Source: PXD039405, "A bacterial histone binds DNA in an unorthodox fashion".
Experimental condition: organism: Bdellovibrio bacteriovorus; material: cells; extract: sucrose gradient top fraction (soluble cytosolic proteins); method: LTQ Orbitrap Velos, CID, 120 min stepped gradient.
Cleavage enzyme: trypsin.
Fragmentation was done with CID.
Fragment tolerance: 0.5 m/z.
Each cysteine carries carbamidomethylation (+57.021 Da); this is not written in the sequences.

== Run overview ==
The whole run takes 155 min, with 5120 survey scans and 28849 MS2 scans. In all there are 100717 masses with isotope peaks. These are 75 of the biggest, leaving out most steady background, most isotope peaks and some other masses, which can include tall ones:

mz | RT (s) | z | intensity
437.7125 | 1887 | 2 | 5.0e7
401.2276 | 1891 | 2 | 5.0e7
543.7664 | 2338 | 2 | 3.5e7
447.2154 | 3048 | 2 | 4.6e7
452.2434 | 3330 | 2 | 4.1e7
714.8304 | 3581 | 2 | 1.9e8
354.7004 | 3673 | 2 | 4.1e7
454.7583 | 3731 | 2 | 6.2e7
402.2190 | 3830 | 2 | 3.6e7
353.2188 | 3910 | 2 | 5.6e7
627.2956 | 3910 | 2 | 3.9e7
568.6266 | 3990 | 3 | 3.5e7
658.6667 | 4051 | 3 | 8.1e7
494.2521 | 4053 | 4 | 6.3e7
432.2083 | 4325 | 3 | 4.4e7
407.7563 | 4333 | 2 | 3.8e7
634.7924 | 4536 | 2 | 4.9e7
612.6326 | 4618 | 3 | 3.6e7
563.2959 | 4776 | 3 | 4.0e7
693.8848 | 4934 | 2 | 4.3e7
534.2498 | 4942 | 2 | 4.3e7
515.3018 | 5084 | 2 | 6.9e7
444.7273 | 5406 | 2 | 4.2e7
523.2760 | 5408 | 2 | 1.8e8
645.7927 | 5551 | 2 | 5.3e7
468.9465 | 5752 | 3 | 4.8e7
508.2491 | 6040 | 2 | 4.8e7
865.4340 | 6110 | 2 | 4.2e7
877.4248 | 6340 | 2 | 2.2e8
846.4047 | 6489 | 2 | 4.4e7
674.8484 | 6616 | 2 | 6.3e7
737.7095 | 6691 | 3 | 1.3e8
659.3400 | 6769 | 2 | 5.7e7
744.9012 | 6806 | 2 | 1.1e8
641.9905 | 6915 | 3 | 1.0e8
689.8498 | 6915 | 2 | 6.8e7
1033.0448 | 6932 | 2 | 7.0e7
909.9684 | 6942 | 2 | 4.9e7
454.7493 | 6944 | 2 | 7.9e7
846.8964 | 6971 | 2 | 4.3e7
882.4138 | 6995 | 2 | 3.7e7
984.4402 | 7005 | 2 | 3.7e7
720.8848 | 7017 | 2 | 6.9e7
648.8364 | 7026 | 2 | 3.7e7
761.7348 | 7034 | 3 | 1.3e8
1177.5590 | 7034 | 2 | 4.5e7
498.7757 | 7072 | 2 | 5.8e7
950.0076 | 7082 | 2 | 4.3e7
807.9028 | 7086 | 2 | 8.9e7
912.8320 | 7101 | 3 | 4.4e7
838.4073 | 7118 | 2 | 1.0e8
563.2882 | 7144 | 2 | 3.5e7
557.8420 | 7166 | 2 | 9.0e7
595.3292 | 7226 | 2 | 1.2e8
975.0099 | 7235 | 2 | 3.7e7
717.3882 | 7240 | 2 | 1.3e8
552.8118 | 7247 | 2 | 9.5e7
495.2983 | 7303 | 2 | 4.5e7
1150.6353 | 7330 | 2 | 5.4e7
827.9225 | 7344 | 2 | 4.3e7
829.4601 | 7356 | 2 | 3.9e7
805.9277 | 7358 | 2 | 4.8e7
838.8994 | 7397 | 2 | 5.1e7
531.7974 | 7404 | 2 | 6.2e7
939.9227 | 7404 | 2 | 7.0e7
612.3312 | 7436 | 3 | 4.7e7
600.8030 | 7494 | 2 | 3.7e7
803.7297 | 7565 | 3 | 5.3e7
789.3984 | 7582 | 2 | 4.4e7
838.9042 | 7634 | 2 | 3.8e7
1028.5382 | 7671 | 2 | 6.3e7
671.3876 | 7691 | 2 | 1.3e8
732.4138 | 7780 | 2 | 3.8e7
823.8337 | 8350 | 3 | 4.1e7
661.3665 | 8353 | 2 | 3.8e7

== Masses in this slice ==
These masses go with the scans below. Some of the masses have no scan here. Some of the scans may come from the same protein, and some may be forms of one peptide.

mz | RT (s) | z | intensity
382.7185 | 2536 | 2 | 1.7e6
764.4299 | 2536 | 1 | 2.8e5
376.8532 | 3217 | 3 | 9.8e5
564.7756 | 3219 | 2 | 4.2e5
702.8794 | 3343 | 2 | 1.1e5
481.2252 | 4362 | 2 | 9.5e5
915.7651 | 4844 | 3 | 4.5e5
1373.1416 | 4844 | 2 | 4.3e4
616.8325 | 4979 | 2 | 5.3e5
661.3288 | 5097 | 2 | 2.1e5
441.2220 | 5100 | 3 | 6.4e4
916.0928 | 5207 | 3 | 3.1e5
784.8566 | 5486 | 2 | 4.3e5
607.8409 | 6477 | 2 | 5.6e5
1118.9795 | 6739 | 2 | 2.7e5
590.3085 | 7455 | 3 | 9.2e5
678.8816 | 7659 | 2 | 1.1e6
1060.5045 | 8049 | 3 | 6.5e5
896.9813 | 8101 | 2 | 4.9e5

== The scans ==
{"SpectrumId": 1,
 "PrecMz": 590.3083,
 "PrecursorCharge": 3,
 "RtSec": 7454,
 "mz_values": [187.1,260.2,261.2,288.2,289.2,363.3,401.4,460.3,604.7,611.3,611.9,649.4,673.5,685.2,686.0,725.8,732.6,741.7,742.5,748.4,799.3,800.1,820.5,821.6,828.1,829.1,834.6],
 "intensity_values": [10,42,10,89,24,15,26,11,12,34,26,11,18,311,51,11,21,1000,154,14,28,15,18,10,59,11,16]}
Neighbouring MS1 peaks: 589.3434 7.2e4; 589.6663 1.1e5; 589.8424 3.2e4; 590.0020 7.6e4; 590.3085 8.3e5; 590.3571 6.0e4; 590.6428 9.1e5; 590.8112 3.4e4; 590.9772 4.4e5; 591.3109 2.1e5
Annotation: 611.3 y11++, 685.2 y12++ +F, 741.7 y13++ +L, 288.2 b2 +TW, 401.4 b3 +L, 732.6 y13-H2O++
Top hit: TWLFADGSAFIYHIK
Confidence: high, 99%
From: Fumarylacetoacetate hydrolase family protein (Bd0294, Q6MR07)

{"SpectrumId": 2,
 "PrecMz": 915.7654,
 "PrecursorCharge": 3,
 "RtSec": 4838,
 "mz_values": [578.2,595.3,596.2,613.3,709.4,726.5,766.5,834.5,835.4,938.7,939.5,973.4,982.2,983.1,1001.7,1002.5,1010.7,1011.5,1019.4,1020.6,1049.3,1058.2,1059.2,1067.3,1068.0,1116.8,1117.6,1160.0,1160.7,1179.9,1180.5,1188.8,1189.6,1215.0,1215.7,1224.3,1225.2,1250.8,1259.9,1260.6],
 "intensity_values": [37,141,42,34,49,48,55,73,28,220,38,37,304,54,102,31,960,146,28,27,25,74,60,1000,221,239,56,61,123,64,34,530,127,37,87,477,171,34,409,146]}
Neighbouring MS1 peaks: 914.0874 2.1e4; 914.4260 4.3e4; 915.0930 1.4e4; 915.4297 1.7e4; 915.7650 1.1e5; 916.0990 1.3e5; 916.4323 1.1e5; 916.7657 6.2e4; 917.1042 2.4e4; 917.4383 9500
Annotation: 938.7 y18++, 982.2 y19++ +S, 1010.7 y20++ +G, 1067.3 y21++ +I, 1116.8 y22++ +V, 1160.0 y23++ +S, 1188.8 y24++ +G, 1224.3 y25++ +A, 1259.9 y26++ +A, 613.3 b7, 726.5 b8 +I, 1019.4 y10-NH3, 595.3 b7-H2O, 1001.7 y20-H2O++ or y20-NH3++
Top hit: NLAAGSVIGSGTVSNEDHANGSSCLAEK
Confidence: fairly high, 90%
From: Fumarylacetoacetate hydrolase family protein (Bd0294, Q6MR07)

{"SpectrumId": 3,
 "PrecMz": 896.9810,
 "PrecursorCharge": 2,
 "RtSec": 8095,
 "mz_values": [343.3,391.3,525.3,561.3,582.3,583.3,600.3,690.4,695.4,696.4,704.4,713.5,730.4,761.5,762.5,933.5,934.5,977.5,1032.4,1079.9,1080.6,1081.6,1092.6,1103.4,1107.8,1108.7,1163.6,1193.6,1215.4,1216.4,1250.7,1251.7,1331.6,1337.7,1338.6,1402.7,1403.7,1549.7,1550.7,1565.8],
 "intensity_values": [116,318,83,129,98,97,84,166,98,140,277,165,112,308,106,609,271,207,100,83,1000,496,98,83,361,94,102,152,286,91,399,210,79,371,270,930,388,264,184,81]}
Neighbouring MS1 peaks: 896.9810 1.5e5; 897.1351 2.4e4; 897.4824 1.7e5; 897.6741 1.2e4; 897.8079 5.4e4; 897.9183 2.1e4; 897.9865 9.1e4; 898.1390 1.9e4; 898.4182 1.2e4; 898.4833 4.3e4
Annotation: 391.3 y3 +FPK, 561.3 y5 +VA, 690.4 y6 +E, 761.5 y7 +A, 933.5 y9 +TA, 1080.6 y10 +F, 1193.6 y11 +L, 1250.7 y12 +G, 1337.7 y13 +S, 1565.8 y15 +DL, 343.3 b3 +IND, 600.3 b6 +LSG, 713.5 b7 +L, 1032.4 b10 +FTA, 1103.4 b11 +A, 1331.6 b13 +EV, 1402.7 b14 +A, 1549.7 b15 +F, 525.3 b5-H2O, 582.3 b6-H2O, 695.4 b7-H2O, 696.4 b7-NH3, 762.5 y7 M+1, 934.5 y9 M+1, 1081.6 y10 M+1, 1251.7 y12 M+1, 1338.6 y13 M+1, 1403.7 b14 M+1, 1550.7 b15 M+1
Top hit: INDLSGLFTAAEVAFPK
Confidence: high, 99%
From: Uncharacterized RNA methyltransferase Bd2056 (Bd2056, Q6MLF5)

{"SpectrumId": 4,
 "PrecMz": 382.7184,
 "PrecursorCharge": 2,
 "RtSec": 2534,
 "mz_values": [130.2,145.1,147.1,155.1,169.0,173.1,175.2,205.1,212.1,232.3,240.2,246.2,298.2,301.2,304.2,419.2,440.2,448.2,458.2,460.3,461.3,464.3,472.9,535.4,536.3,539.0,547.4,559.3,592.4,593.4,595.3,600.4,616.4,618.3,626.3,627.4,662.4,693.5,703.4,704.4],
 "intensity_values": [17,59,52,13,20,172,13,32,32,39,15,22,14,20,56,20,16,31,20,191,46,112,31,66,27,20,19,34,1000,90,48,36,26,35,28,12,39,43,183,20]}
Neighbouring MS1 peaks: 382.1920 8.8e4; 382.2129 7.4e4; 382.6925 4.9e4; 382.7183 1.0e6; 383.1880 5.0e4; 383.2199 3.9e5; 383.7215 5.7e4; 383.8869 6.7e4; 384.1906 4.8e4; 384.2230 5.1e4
Annotation: 147.1 y1 +K, 246.2 y2 +V, 464.3 y4 +FA, 535.4 y5 +A, 592.4 y6 +G, 693.5 y7 +T, 173.1 b2 +AT, 301.2 b4 +GA, 448.2 b5 +F, 618.3 b7 +AV, 155.1 b2-H2O, 212.1 b3-H2O, 600.4 b7-H2O, 145.1 a2, 536.3 y5 M+1, 593.4 y6 M+1
Top hit: ATGAFAVK
Confidence: high, 99%
From: Fumarylacetoacetate hydrolase family protein (Bd0294, Q6MR07)

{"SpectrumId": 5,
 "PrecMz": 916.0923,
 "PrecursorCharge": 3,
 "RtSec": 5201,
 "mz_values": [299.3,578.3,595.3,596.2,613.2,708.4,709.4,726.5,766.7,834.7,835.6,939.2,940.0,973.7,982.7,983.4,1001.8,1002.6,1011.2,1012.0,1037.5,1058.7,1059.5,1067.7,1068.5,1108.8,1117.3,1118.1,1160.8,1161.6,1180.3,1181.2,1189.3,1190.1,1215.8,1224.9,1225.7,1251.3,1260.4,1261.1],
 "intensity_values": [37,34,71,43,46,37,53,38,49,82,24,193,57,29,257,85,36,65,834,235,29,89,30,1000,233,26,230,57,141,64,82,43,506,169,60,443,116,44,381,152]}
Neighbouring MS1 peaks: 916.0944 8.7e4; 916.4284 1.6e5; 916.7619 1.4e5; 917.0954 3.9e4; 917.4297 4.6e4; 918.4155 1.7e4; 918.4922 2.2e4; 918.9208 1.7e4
Relative to scan 2, the neutral mass is about 0.98 Da heavier. Recurring here: scan 2's b8, y18++, y19++, y20++, y21++, y22++, y24++ and y26++.
Annotation: 1037.5 y10, 939.2 y18++, 982.7 y19++ +S, 1011.2 y20++ +G, 1067.7 y21++ +I, 1117.3 y22++ +V, 1160.8 y23++ +S, 1189.3 y24++ +G, 1224.9 y25++ +A, 1260.4 y26++ +A, 299.3 b3 +NLA, 613.2 b7, 726.5 b8 +I, 1058.7 y21-H2O++, 1180.3 y24-H2O++, 595.3 b7-H2O, 708.4 b8-H2O, 709.4 b8-NH3, 834.7 y26-H2O+++ or y26-NH3+++
Top hit: NLAAGSVIGSGTVSNEDHAN[+0.9840]GSSCLAEK
Confidence: medium, 70%
Next best: none of these, very low, 30%
From: Fumarylacetoacetate hydrolase family protein (Bd0294, Q6MR07), if the peptide is right

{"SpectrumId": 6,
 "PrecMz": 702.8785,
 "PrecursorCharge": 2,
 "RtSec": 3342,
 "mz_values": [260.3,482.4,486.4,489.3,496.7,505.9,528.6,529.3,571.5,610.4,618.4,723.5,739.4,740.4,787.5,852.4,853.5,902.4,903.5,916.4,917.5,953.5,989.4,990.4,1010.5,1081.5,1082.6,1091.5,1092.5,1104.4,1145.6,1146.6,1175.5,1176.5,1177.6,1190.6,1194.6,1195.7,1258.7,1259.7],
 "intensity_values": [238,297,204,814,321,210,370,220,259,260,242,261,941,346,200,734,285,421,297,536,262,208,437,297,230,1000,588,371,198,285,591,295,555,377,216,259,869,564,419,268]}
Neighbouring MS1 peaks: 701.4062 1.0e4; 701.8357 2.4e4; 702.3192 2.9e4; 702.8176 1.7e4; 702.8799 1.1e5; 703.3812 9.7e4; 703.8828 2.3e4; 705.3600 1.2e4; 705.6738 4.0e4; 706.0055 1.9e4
Annotation: 260.3 y2 +IK, 489.3 y5 +TGA, 618.4 y6 +E, 787.5 b6, 916.4 b7 +E, 1145.6 b10 +TGA, 1258.7 b11 +I, 529.3 b4-NH3, 917.5 b7 M+1, 1146.6 b10 M+1, 1259.7 b11 M+1
Top hit: RM[+15.9949]IEQIETGAIK
Confidence: fairly high, 90%
From: Fumarylacetoacetate hydrolase family protein (Bd0294, Q6MR07)

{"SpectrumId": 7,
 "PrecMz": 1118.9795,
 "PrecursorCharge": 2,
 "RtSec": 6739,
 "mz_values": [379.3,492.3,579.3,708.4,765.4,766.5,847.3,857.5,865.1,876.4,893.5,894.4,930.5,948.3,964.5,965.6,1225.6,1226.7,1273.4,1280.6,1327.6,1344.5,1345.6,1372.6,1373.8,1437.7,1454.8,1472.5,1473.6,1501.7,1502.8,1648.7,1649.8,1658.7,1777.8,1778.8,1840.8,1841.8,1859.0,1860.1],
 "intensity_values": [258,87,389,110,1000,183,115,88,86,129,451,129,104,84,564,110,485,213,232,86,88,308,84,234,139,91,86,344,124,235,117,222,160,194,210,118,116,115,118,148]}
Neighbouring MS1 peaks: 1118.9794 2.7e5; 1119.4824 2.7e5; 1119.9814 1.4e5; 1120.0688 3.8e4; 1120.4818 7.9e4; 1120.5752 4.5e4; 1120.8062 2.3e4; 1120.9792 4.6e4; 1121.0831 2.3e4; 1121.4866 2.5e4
Annotation: 379.3 y3 +FGR, 492.3 y4 +I, 579.3 y5 +S, 708.4 y6 +E, 765.4 y7 +G, 893.5 y8 +Q, 964.5 y9 +A, 1225.6 y11 +FN, 1372.6 y12 +M[+15.9949], 1501.7 y13 +E, 1648.7 y14 +M[+15.9949], 1777.8 y15 +E, 1273.4 b11, 1344.5 b12 +A, 1472.5 b13 +Q, 1658.7 b15 +GE, 876.4 y8-NH3, 847.3 b8-H2O, 1840.8 b17-H2O, 766.5 y7 M+1, 894.4 y8 M+1, 965.6 y9 M+1, 1226.7 y11 M+1, 1345.6 b12 M+1, 1373.8 y12 M+1, 1473.6 b13 M+1, 1502.8 y13 M+1, 1649.8 y14 M+1, 1778.8 y15 M+1, 1841.8 b17-H2O M+1
Top hit: SGDTVEM[+15.9949]EM[+15.9949]FNAQGESIFGR
Confidence: high, 99%
From: Fumarylacetoacetate hydrolase family protein (Bd0294, Q6MR07)

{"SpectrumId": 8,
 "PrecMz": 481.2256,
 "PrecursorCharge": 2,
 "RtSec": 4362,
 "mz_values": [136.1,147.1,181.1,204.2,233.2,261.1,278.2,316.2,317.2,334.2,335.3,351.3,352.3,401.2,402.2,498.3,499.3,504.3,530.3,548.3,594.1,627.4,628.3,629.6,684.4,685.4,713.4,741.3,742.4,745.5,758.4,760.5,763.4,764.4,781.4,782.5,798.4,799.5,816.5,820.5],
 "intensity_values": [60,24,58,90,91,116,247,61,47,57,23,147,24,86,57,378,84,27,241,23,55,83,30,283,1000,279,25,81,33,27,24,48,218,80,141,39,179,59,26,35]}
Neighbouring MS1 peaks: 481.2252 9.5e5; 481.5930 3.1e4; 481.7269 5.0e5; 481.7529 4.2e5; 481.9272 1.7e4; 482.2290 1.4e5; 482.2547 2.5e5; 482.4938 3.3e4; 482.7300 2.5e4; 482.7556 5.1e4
Annotation: 147.1 y1 +K, 204.2 y2 +G, 351.3 y3 +F, 498.3 y4 +F, 627.4 y5 +E, 684.4 y6 +G, 798.4 y7 +N, 278.2 b2 +YN, 758.4 b6, 334.2 y3-NH3, 781.4 y7-NH3, 261.1 b2-NH3, 741.3 b6-NH3, 352.3 y3 M+1, 499.3 y4 M+1, 628.3 y5 M+1, 685.4 y6 M+1, 742.4 b6-NH3 M+1, 782.5 y7-NH3 M+1, 799.5 y7 M+1
Top hit: YNGEFFGK
Confidence: high, 99%
From: Fumarylacetoacetate hydrolase family protein (Bd0294, Q6MR07)

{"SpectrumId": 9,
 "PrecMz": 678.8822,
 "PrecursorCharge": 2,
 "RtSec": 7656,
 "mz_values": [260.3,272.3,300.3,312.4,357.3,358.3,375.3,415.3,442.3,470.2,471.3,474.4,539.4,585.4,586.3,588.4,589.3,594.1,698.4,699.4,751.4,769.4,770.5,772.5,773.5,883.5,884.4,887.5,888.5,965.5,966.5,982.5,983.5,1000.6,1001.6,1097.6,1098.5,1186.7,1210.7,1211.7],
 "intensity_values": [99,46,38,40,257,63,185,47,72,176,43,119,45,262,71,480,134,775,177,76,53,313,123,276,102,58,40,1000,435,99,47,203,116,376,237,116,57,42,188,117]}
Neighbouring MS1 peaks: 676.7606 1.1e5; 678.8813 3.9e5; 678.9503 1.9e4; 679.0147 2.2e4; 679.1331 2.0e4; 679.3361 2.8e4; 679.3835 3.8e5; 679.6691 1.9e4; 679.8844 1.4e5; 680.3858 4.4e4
Annotation: 260.3 y2 +IK, 375.3 y3 +D, 474.4 y4 +V, 588.4 y5 +N, 772.5 y7 +LA, 887.5 y8 +D, 1000.6 y9 +I, 1186.7 y10 +W, 594.1 y10++, 357.3 b3 +GLW, 470.2 b4 +I, 585.4 b5 +D, 698.4 b6 +L, 769.4 b7 +A, 883.5 b8 +N, 982.5 b9 +V, 1097.6 b10 +D, 1210.7 b11 +I, 751.4 b7-H2O, 965.5 b9-NH3, 442.3 a4, 471.3 b4 M+1, 586.3 b5 M+1, 589.3 y5 M+1, 699.4 b6 M+1, 770.5 b7 M+1, 773.5 y7 M+1, 884.4 b8 M+1, 888.5 y8 M+1, 966.5 b9-NH3 M+1, 1001.6 y9 M+1, 1098.5 b10 M+1, 1211.7 b11 M+1
Top hit: GLWIDLANVDIK
Confidence: high, 99%
From: Uncharacterized RNA methyltransferase Bd2056 (Bd2056, Q6MLF5)

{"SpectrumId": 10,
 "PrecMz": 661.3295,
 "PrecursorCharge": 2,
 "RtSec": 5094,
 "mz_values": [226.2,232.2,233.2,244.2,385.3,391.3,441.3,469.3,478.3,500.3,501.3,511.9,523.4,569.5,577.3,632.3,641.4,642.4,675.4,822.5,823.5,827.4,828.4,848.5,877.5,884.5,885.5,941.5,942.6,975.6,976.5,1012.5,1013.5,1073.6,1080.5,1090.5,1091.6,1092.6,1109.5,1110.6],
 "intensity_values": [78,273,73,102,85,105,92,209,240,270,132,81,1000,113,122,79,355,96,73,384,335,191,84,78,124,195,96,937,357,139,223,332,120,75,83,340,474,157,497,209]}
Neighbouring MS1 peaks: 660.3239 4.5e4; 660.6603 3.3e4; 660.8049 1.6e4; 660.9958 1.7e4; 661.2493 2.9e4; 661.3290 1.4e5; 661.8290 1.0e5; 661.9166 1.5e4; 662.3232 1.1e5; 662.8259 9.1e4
Annotation: 232.2 y2 +GR, 675.4 y6, 822.5 y7 +F, 469.3 y8++ +D, 385.3 b3 +DRL, 500.3 b4 +D, 975.6 b8, 1090.5 b9 +D, 1073.6 b9-NH3, 244.2 a2
Top hit: DRLDFSLQDGR
Confidence: high, 98%
From: Uncharacterized RNA methyltransferase Bd2056 (Bd2056, Q6MLF5)

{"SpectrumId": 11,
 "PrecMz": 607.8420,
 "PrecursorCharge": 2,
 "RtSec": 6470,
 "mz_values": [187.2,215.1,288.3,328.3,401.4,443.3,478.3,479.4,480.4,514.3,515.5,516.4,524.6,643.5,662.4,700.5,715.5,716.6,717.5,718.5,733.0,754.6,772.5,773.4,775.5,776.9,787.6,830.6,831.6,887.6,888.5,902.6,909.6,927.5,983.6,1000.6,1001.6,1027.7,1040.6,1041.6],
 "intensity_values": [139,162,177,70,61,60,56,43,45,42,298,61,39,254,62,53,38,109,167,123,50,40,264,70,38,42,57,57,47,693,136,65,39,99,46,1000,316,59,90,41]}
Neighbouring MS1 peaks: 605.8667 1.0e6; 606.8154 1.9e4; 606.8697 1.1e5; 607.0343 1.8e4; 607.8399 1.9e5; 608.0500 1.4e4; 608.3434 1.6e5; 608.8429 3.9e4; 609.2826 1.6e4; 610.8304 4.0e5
Annotation: 288.3 y2 +LR, 401.4 y3 +I, 515.5 y4 +N, 643.5 y5 +Q, 772.5 y6 +E, 887.6 y7 +D, 1000.6 y8 +L, 215.1 b2 +TL, 328.3 b3 +L, 443.3 b4 +D, 700.5 b6 +EQ, 927.5 b8 +NI, 1040.6 b9 +L, 754.6 y6-H2O, 983.6 y8-NH3, 909.6 b8-H2O, 187.2 a2, 516.4 y4 M+1, 773.4 y6 M+1, 888.5 y7 M+1, 1001.6 y8 M+1, 1041.6 b9 M+1
Top hit: TLLDEQNILR
Confidence: high, 99%
From: Uncharacterized RNA methyltransferase Bd2056 (Bd2056, Q6MLF5)

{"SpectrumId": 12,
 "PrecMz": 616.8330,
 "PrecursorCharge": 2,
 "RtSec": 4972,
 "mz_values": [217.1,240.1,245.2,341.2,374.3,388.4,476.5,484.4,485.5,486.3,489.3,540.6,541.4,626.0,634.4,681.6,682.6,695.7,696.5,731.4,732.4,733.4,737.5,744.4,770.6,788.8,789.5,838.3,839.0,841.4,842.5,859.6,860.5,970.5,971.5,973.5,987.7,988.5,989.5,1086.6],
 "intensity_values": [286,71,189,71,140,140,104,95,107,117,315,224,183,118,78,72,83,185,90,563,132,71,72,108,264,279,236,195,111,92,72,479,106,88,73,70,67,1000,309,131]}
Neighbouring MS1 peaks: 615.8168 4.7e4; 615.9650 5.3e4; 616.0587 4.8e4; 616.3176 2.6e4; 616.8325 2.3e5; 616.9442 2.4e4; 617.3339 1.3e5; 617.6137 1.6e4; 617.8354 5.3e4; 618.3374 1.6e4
Compared with scan 6, this peptide measures about 172.09 Da lighter. Recurring here: that scan's y5. Shifted by that mass: that scan's b7 to 744.4 (b6 here), b10 to 973.5 (b9 here), b11 to 1086.6 (b10 here).
Annotation: 388.4 y4, 489.3 y5 +T, 731.4 y7 +IE, 859.6 y8 +Q, 988.5 y9 +E, 245.2 b2 +MI, 374.3 b3 +E, 744.4 b6 +QIE, 973.5 b9 +TGA, 1086.6 b10 +I, 841.4 y8-H2O, 970.5 y9-H2O, 484.4 b4-H2O, 217.1 a2, 732.4 y7 M+1, 860.5 y8 M+1, 989.5 y9 M+1
Top hit: MIEQIETGAIK
Confidence: high, 99%
From: Fumarylacetoacetate hydrolase family protein (Bd0294, Q6MR07)

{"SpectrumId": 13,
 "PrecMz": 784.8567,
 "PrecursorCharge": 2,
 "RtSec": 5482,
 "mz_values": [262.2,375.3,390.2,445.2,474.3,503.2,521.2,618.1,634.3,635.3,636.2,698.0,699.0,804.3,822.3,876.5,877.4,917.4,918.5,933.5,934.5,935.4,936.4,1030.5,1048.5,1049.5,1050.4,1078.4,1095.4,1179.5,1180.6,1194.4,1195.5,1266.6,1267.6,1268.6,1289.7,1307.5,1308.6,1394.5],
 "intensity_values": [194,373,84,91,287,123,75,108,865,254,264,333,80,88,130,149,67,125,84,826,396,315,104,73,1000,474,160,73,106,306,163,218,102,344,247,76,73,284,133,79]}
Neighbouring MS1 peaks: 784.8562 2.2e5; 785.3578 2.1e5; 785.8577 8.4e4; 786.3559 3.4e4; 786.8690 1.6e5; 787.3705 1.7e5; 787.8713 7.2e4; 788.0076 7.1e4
Annotation: 262.2 y2 +SR, 375.3 y3 +I, 474.3 y4 +V, 634.3 y5 +C, 876.5 y7 +EL, 933.5 y8 +G, 1048.5 y9 +D, 1179.5 y10 +M, 1266.6 y11 +S, 698.0 y12++ +Q, 390.2 b4, 521.2 b5 +M, 636.2 b6 +D, 822.3 b8 +GE, 1095.4 b10 +LC, 1194.4 b11 +V, 1307.5 b12 +I, 1394.5 b13 +S, 1030.5 y9-H2O, 503.2 b5-H2O, 618.1 b6-H2O, 804.3 b8-H2O, 917.4 b9-H2O, 1078.4 b10-NH3, 1289.7 b12-H2O, 635.3 y5 M+1, 877.4 y7 M+1, 918.5 b9-H2O M+1, 934.5 y8 M+1, 1049.5 y9 M+1, 1180.6 y10 M+1, 1195.5 b11 M+1, 1267.6 y11 M+1, 1308.6 b12 M+1
Top hit: SSQSMDGELCVISR
Confidence: high, 99%
From: Fumarylacetoacetate hydrolase family protein (Bd0294, Q6MR07)

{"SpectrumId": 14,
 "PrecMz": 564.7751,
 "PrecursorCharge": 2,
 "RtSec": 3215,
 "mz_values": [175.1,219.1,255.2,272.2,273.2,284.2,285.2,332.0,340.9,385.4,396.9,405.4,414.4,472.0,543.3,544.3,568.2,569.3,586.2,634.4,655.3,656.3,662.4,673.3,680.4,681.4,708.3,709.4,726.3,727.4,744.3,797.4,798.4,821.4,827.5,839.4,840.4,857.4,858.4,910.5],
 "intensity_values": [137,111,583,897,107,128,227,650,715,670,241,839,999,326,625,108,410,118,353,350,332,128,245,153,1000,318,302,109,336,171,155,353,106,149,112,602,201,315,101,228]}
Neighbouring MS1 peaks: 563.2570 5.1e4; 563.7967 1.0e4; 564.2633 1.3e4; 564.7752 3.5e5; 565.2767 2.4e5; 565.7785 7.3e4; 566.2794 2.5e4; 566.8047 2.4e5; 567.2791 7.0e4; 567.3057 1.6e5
Annotation: 175.1 y1 +R, 272.2 y2 +P, 385.4 y3 +L, 543.3 y5 +SA, 680.4 y6 +H, 340.9 y6++, 827.5 y7 +F, 414.4 y7++, 472.0 y8++ +D, 586.2 b5, 673.3 b6 +S, 744.3 b7 +A, 857.4 b8 +L, 662.4 y6-H2O, 284.2 b3-H2O, 568.2 b5-H2O, 655.3 b6-H2O, 726.3 b7-H2O, 839.4 b8-H2O, 544.3 y5 M+1, 569.3 b5-H2O M+1, 656.3 b6-H2O M+1, 681.4 y6 M+1, 727.4 b7-H2O M+1, 840.4 b8-H2O M+1, 858.4 b8 M+1
Top hit: EGDFHSALPR
Confidence: high, 99%
From: Fumarylacetoacetate hydrolase family protein (Bd0294, Q6MR07)

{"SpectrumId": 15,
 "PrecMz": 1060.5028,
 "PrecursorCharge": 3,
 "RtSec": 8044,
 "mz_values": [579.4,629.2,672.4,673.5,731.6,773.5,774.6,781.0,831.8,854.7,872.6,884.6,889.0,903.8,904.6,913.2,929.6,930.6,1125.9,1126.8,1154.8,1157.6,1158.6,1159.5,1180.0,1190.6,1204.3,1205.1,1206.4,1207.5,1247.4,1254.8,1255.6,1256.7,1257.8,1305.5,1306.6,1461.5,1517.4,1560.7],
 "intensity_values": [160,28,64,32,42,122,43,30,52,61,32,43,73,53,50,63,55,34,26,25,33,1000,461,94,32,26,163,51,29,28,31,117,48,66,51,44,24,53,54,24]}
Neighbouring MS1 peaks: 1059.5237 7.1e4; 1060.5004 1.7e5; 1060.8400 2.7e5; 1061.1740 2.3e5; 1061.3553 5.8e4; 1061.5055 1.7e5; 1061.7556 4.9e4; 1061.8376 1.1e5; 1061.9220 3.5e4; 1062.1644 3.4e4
Annotation: 672.4 y6, 773.5 y7 +T, 872.6 y8 +V, 929.6 y9 +G, 1157.6 y11 +PM, 579.4 y11++, 1256.7 y12 +V, 1206.4 b11, 1305.5 b12 +V, 1461.5 b14 +GV, 1560.7 b15 +V, 781.0 b15++, 889.0 b17++ +TD, 1154.8 b22++, 1204.3 b23++ +V, 1254.8 b24++ +T, 1517.4 b29++, 673.5 y6 M+1, 774.6 y7 M+1, 930.6 y9 M+1, 1158.6 y11 M+1, 1207.5 b11 M+1, 1257.8 y12 M+1, 1306.6 b12 M+1
Top hit: DFAHGTDFEGEVGVVTDFVPMGVTPDEALK
Confidence: fairly high, 90%
From: Fumarylacetoacetate hydrolase family protein (Bd0294, Q6MR07)

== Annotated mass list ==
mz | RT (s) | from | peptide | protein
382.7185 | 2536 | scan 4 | ATGAFAVK | Fumarylacetoacetate hydrolase family protein (Q6MR07)
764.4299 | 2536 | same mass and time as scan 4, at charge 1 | ATGAFAVK | Fumarylacetoacetate hydrolase family protein (Q6MR07)
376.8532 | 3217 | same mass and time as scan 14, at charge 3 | EGDFHSALPR | Fumarylacetoacetate hydrolase family protein (Q6MR07)
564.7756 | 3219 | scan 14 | EGDFHSALPR | Fumarylacetoacetate hydrolase family protein (Q6MR07)
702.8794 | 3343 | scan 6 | RM[+15.9949]IEQIETGAIK | Fumarylacetoacetate hydrolase family protein (Q6MR07)
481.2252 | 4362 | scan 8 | YNGEFFGK | Fumarylacetoacetate hydrolase family protein (Q6MR07)
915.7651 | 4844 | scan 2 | NLAAGSVIGSGTVSNEDHANGSSCLAEK | Fumarylacetoacetate hydrolase family protein (Q6MR07)
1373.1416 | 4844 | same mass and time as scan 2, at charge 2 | NLAAGSVIGSGTVSNEDHANGSSCLAEK | Fumarylacetoacetate hydrolase family protein (Q6MR07)
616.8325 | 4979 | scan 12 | MIEQIETGAIK | Fumarylacetoacetate hydrolase family protein (Q6MR07)
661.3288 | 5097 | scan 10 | DRLDFSLQDGR | Bd2056
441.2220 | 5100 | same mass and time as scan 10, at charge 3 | DRLDFSLQDGR | Bd2056
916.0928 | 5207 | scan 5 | NLAAGSVIGSGTVSNEDHAN[+0.9840]GSSCLAEK (uncertain) | Fumarylacetoacetate hydrolase family protein (Q6MR07), if the peptide is right
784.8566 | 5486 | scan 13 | SSQSMDGELCVISR | Fumarylacetoacetate hydrolase family protein (Q6MR07)
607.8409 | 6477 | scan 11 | TLLDEQNILR | Bd2056
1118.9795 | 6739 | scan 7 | SGDTVEM[+15.9949]EM[+15.9949]FNAQGESIFGR | Fumarylacetoacetate hydrolase family protein (Q6MR07)
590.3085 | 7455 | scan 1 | TWLFADGSAFIYHIK | Fumarylacetoacetate hydrolase family protein (Q6MR07)
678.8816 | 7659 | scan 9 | GLWIDLANVDIK | Bd2056
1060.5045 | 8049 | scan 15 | DFAHGTDFEGEVGVVTDFVPMGVTPDEALK | Fumarylacetoacetate hydrolase family protein (Q6MR07)
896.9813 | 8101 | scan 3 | INDLSGLFTAAEVAFPK | Bd2056

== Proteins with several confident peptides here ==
- Scans 1, 2, 4, 6, 7, 8, 12, 13, 14 and 15: 10 peptides of Fumarylacetoacetate hydrolase family protein (Bd0294, Q6MR07). These scans cover residues 8-21, 62-94, 133-162, 225-232, 254-293 and 299-318 of its 326 residues. Scan 5 may belong here too.
- Scans 3, 9, 10 and 11: 4 peptides of Uncharacterized RNA methyltransferase Bd2056 (Bd2056, Q6MLF5). These scans cover residues 42-58, 72-82 and 136-157 of its 388 residues.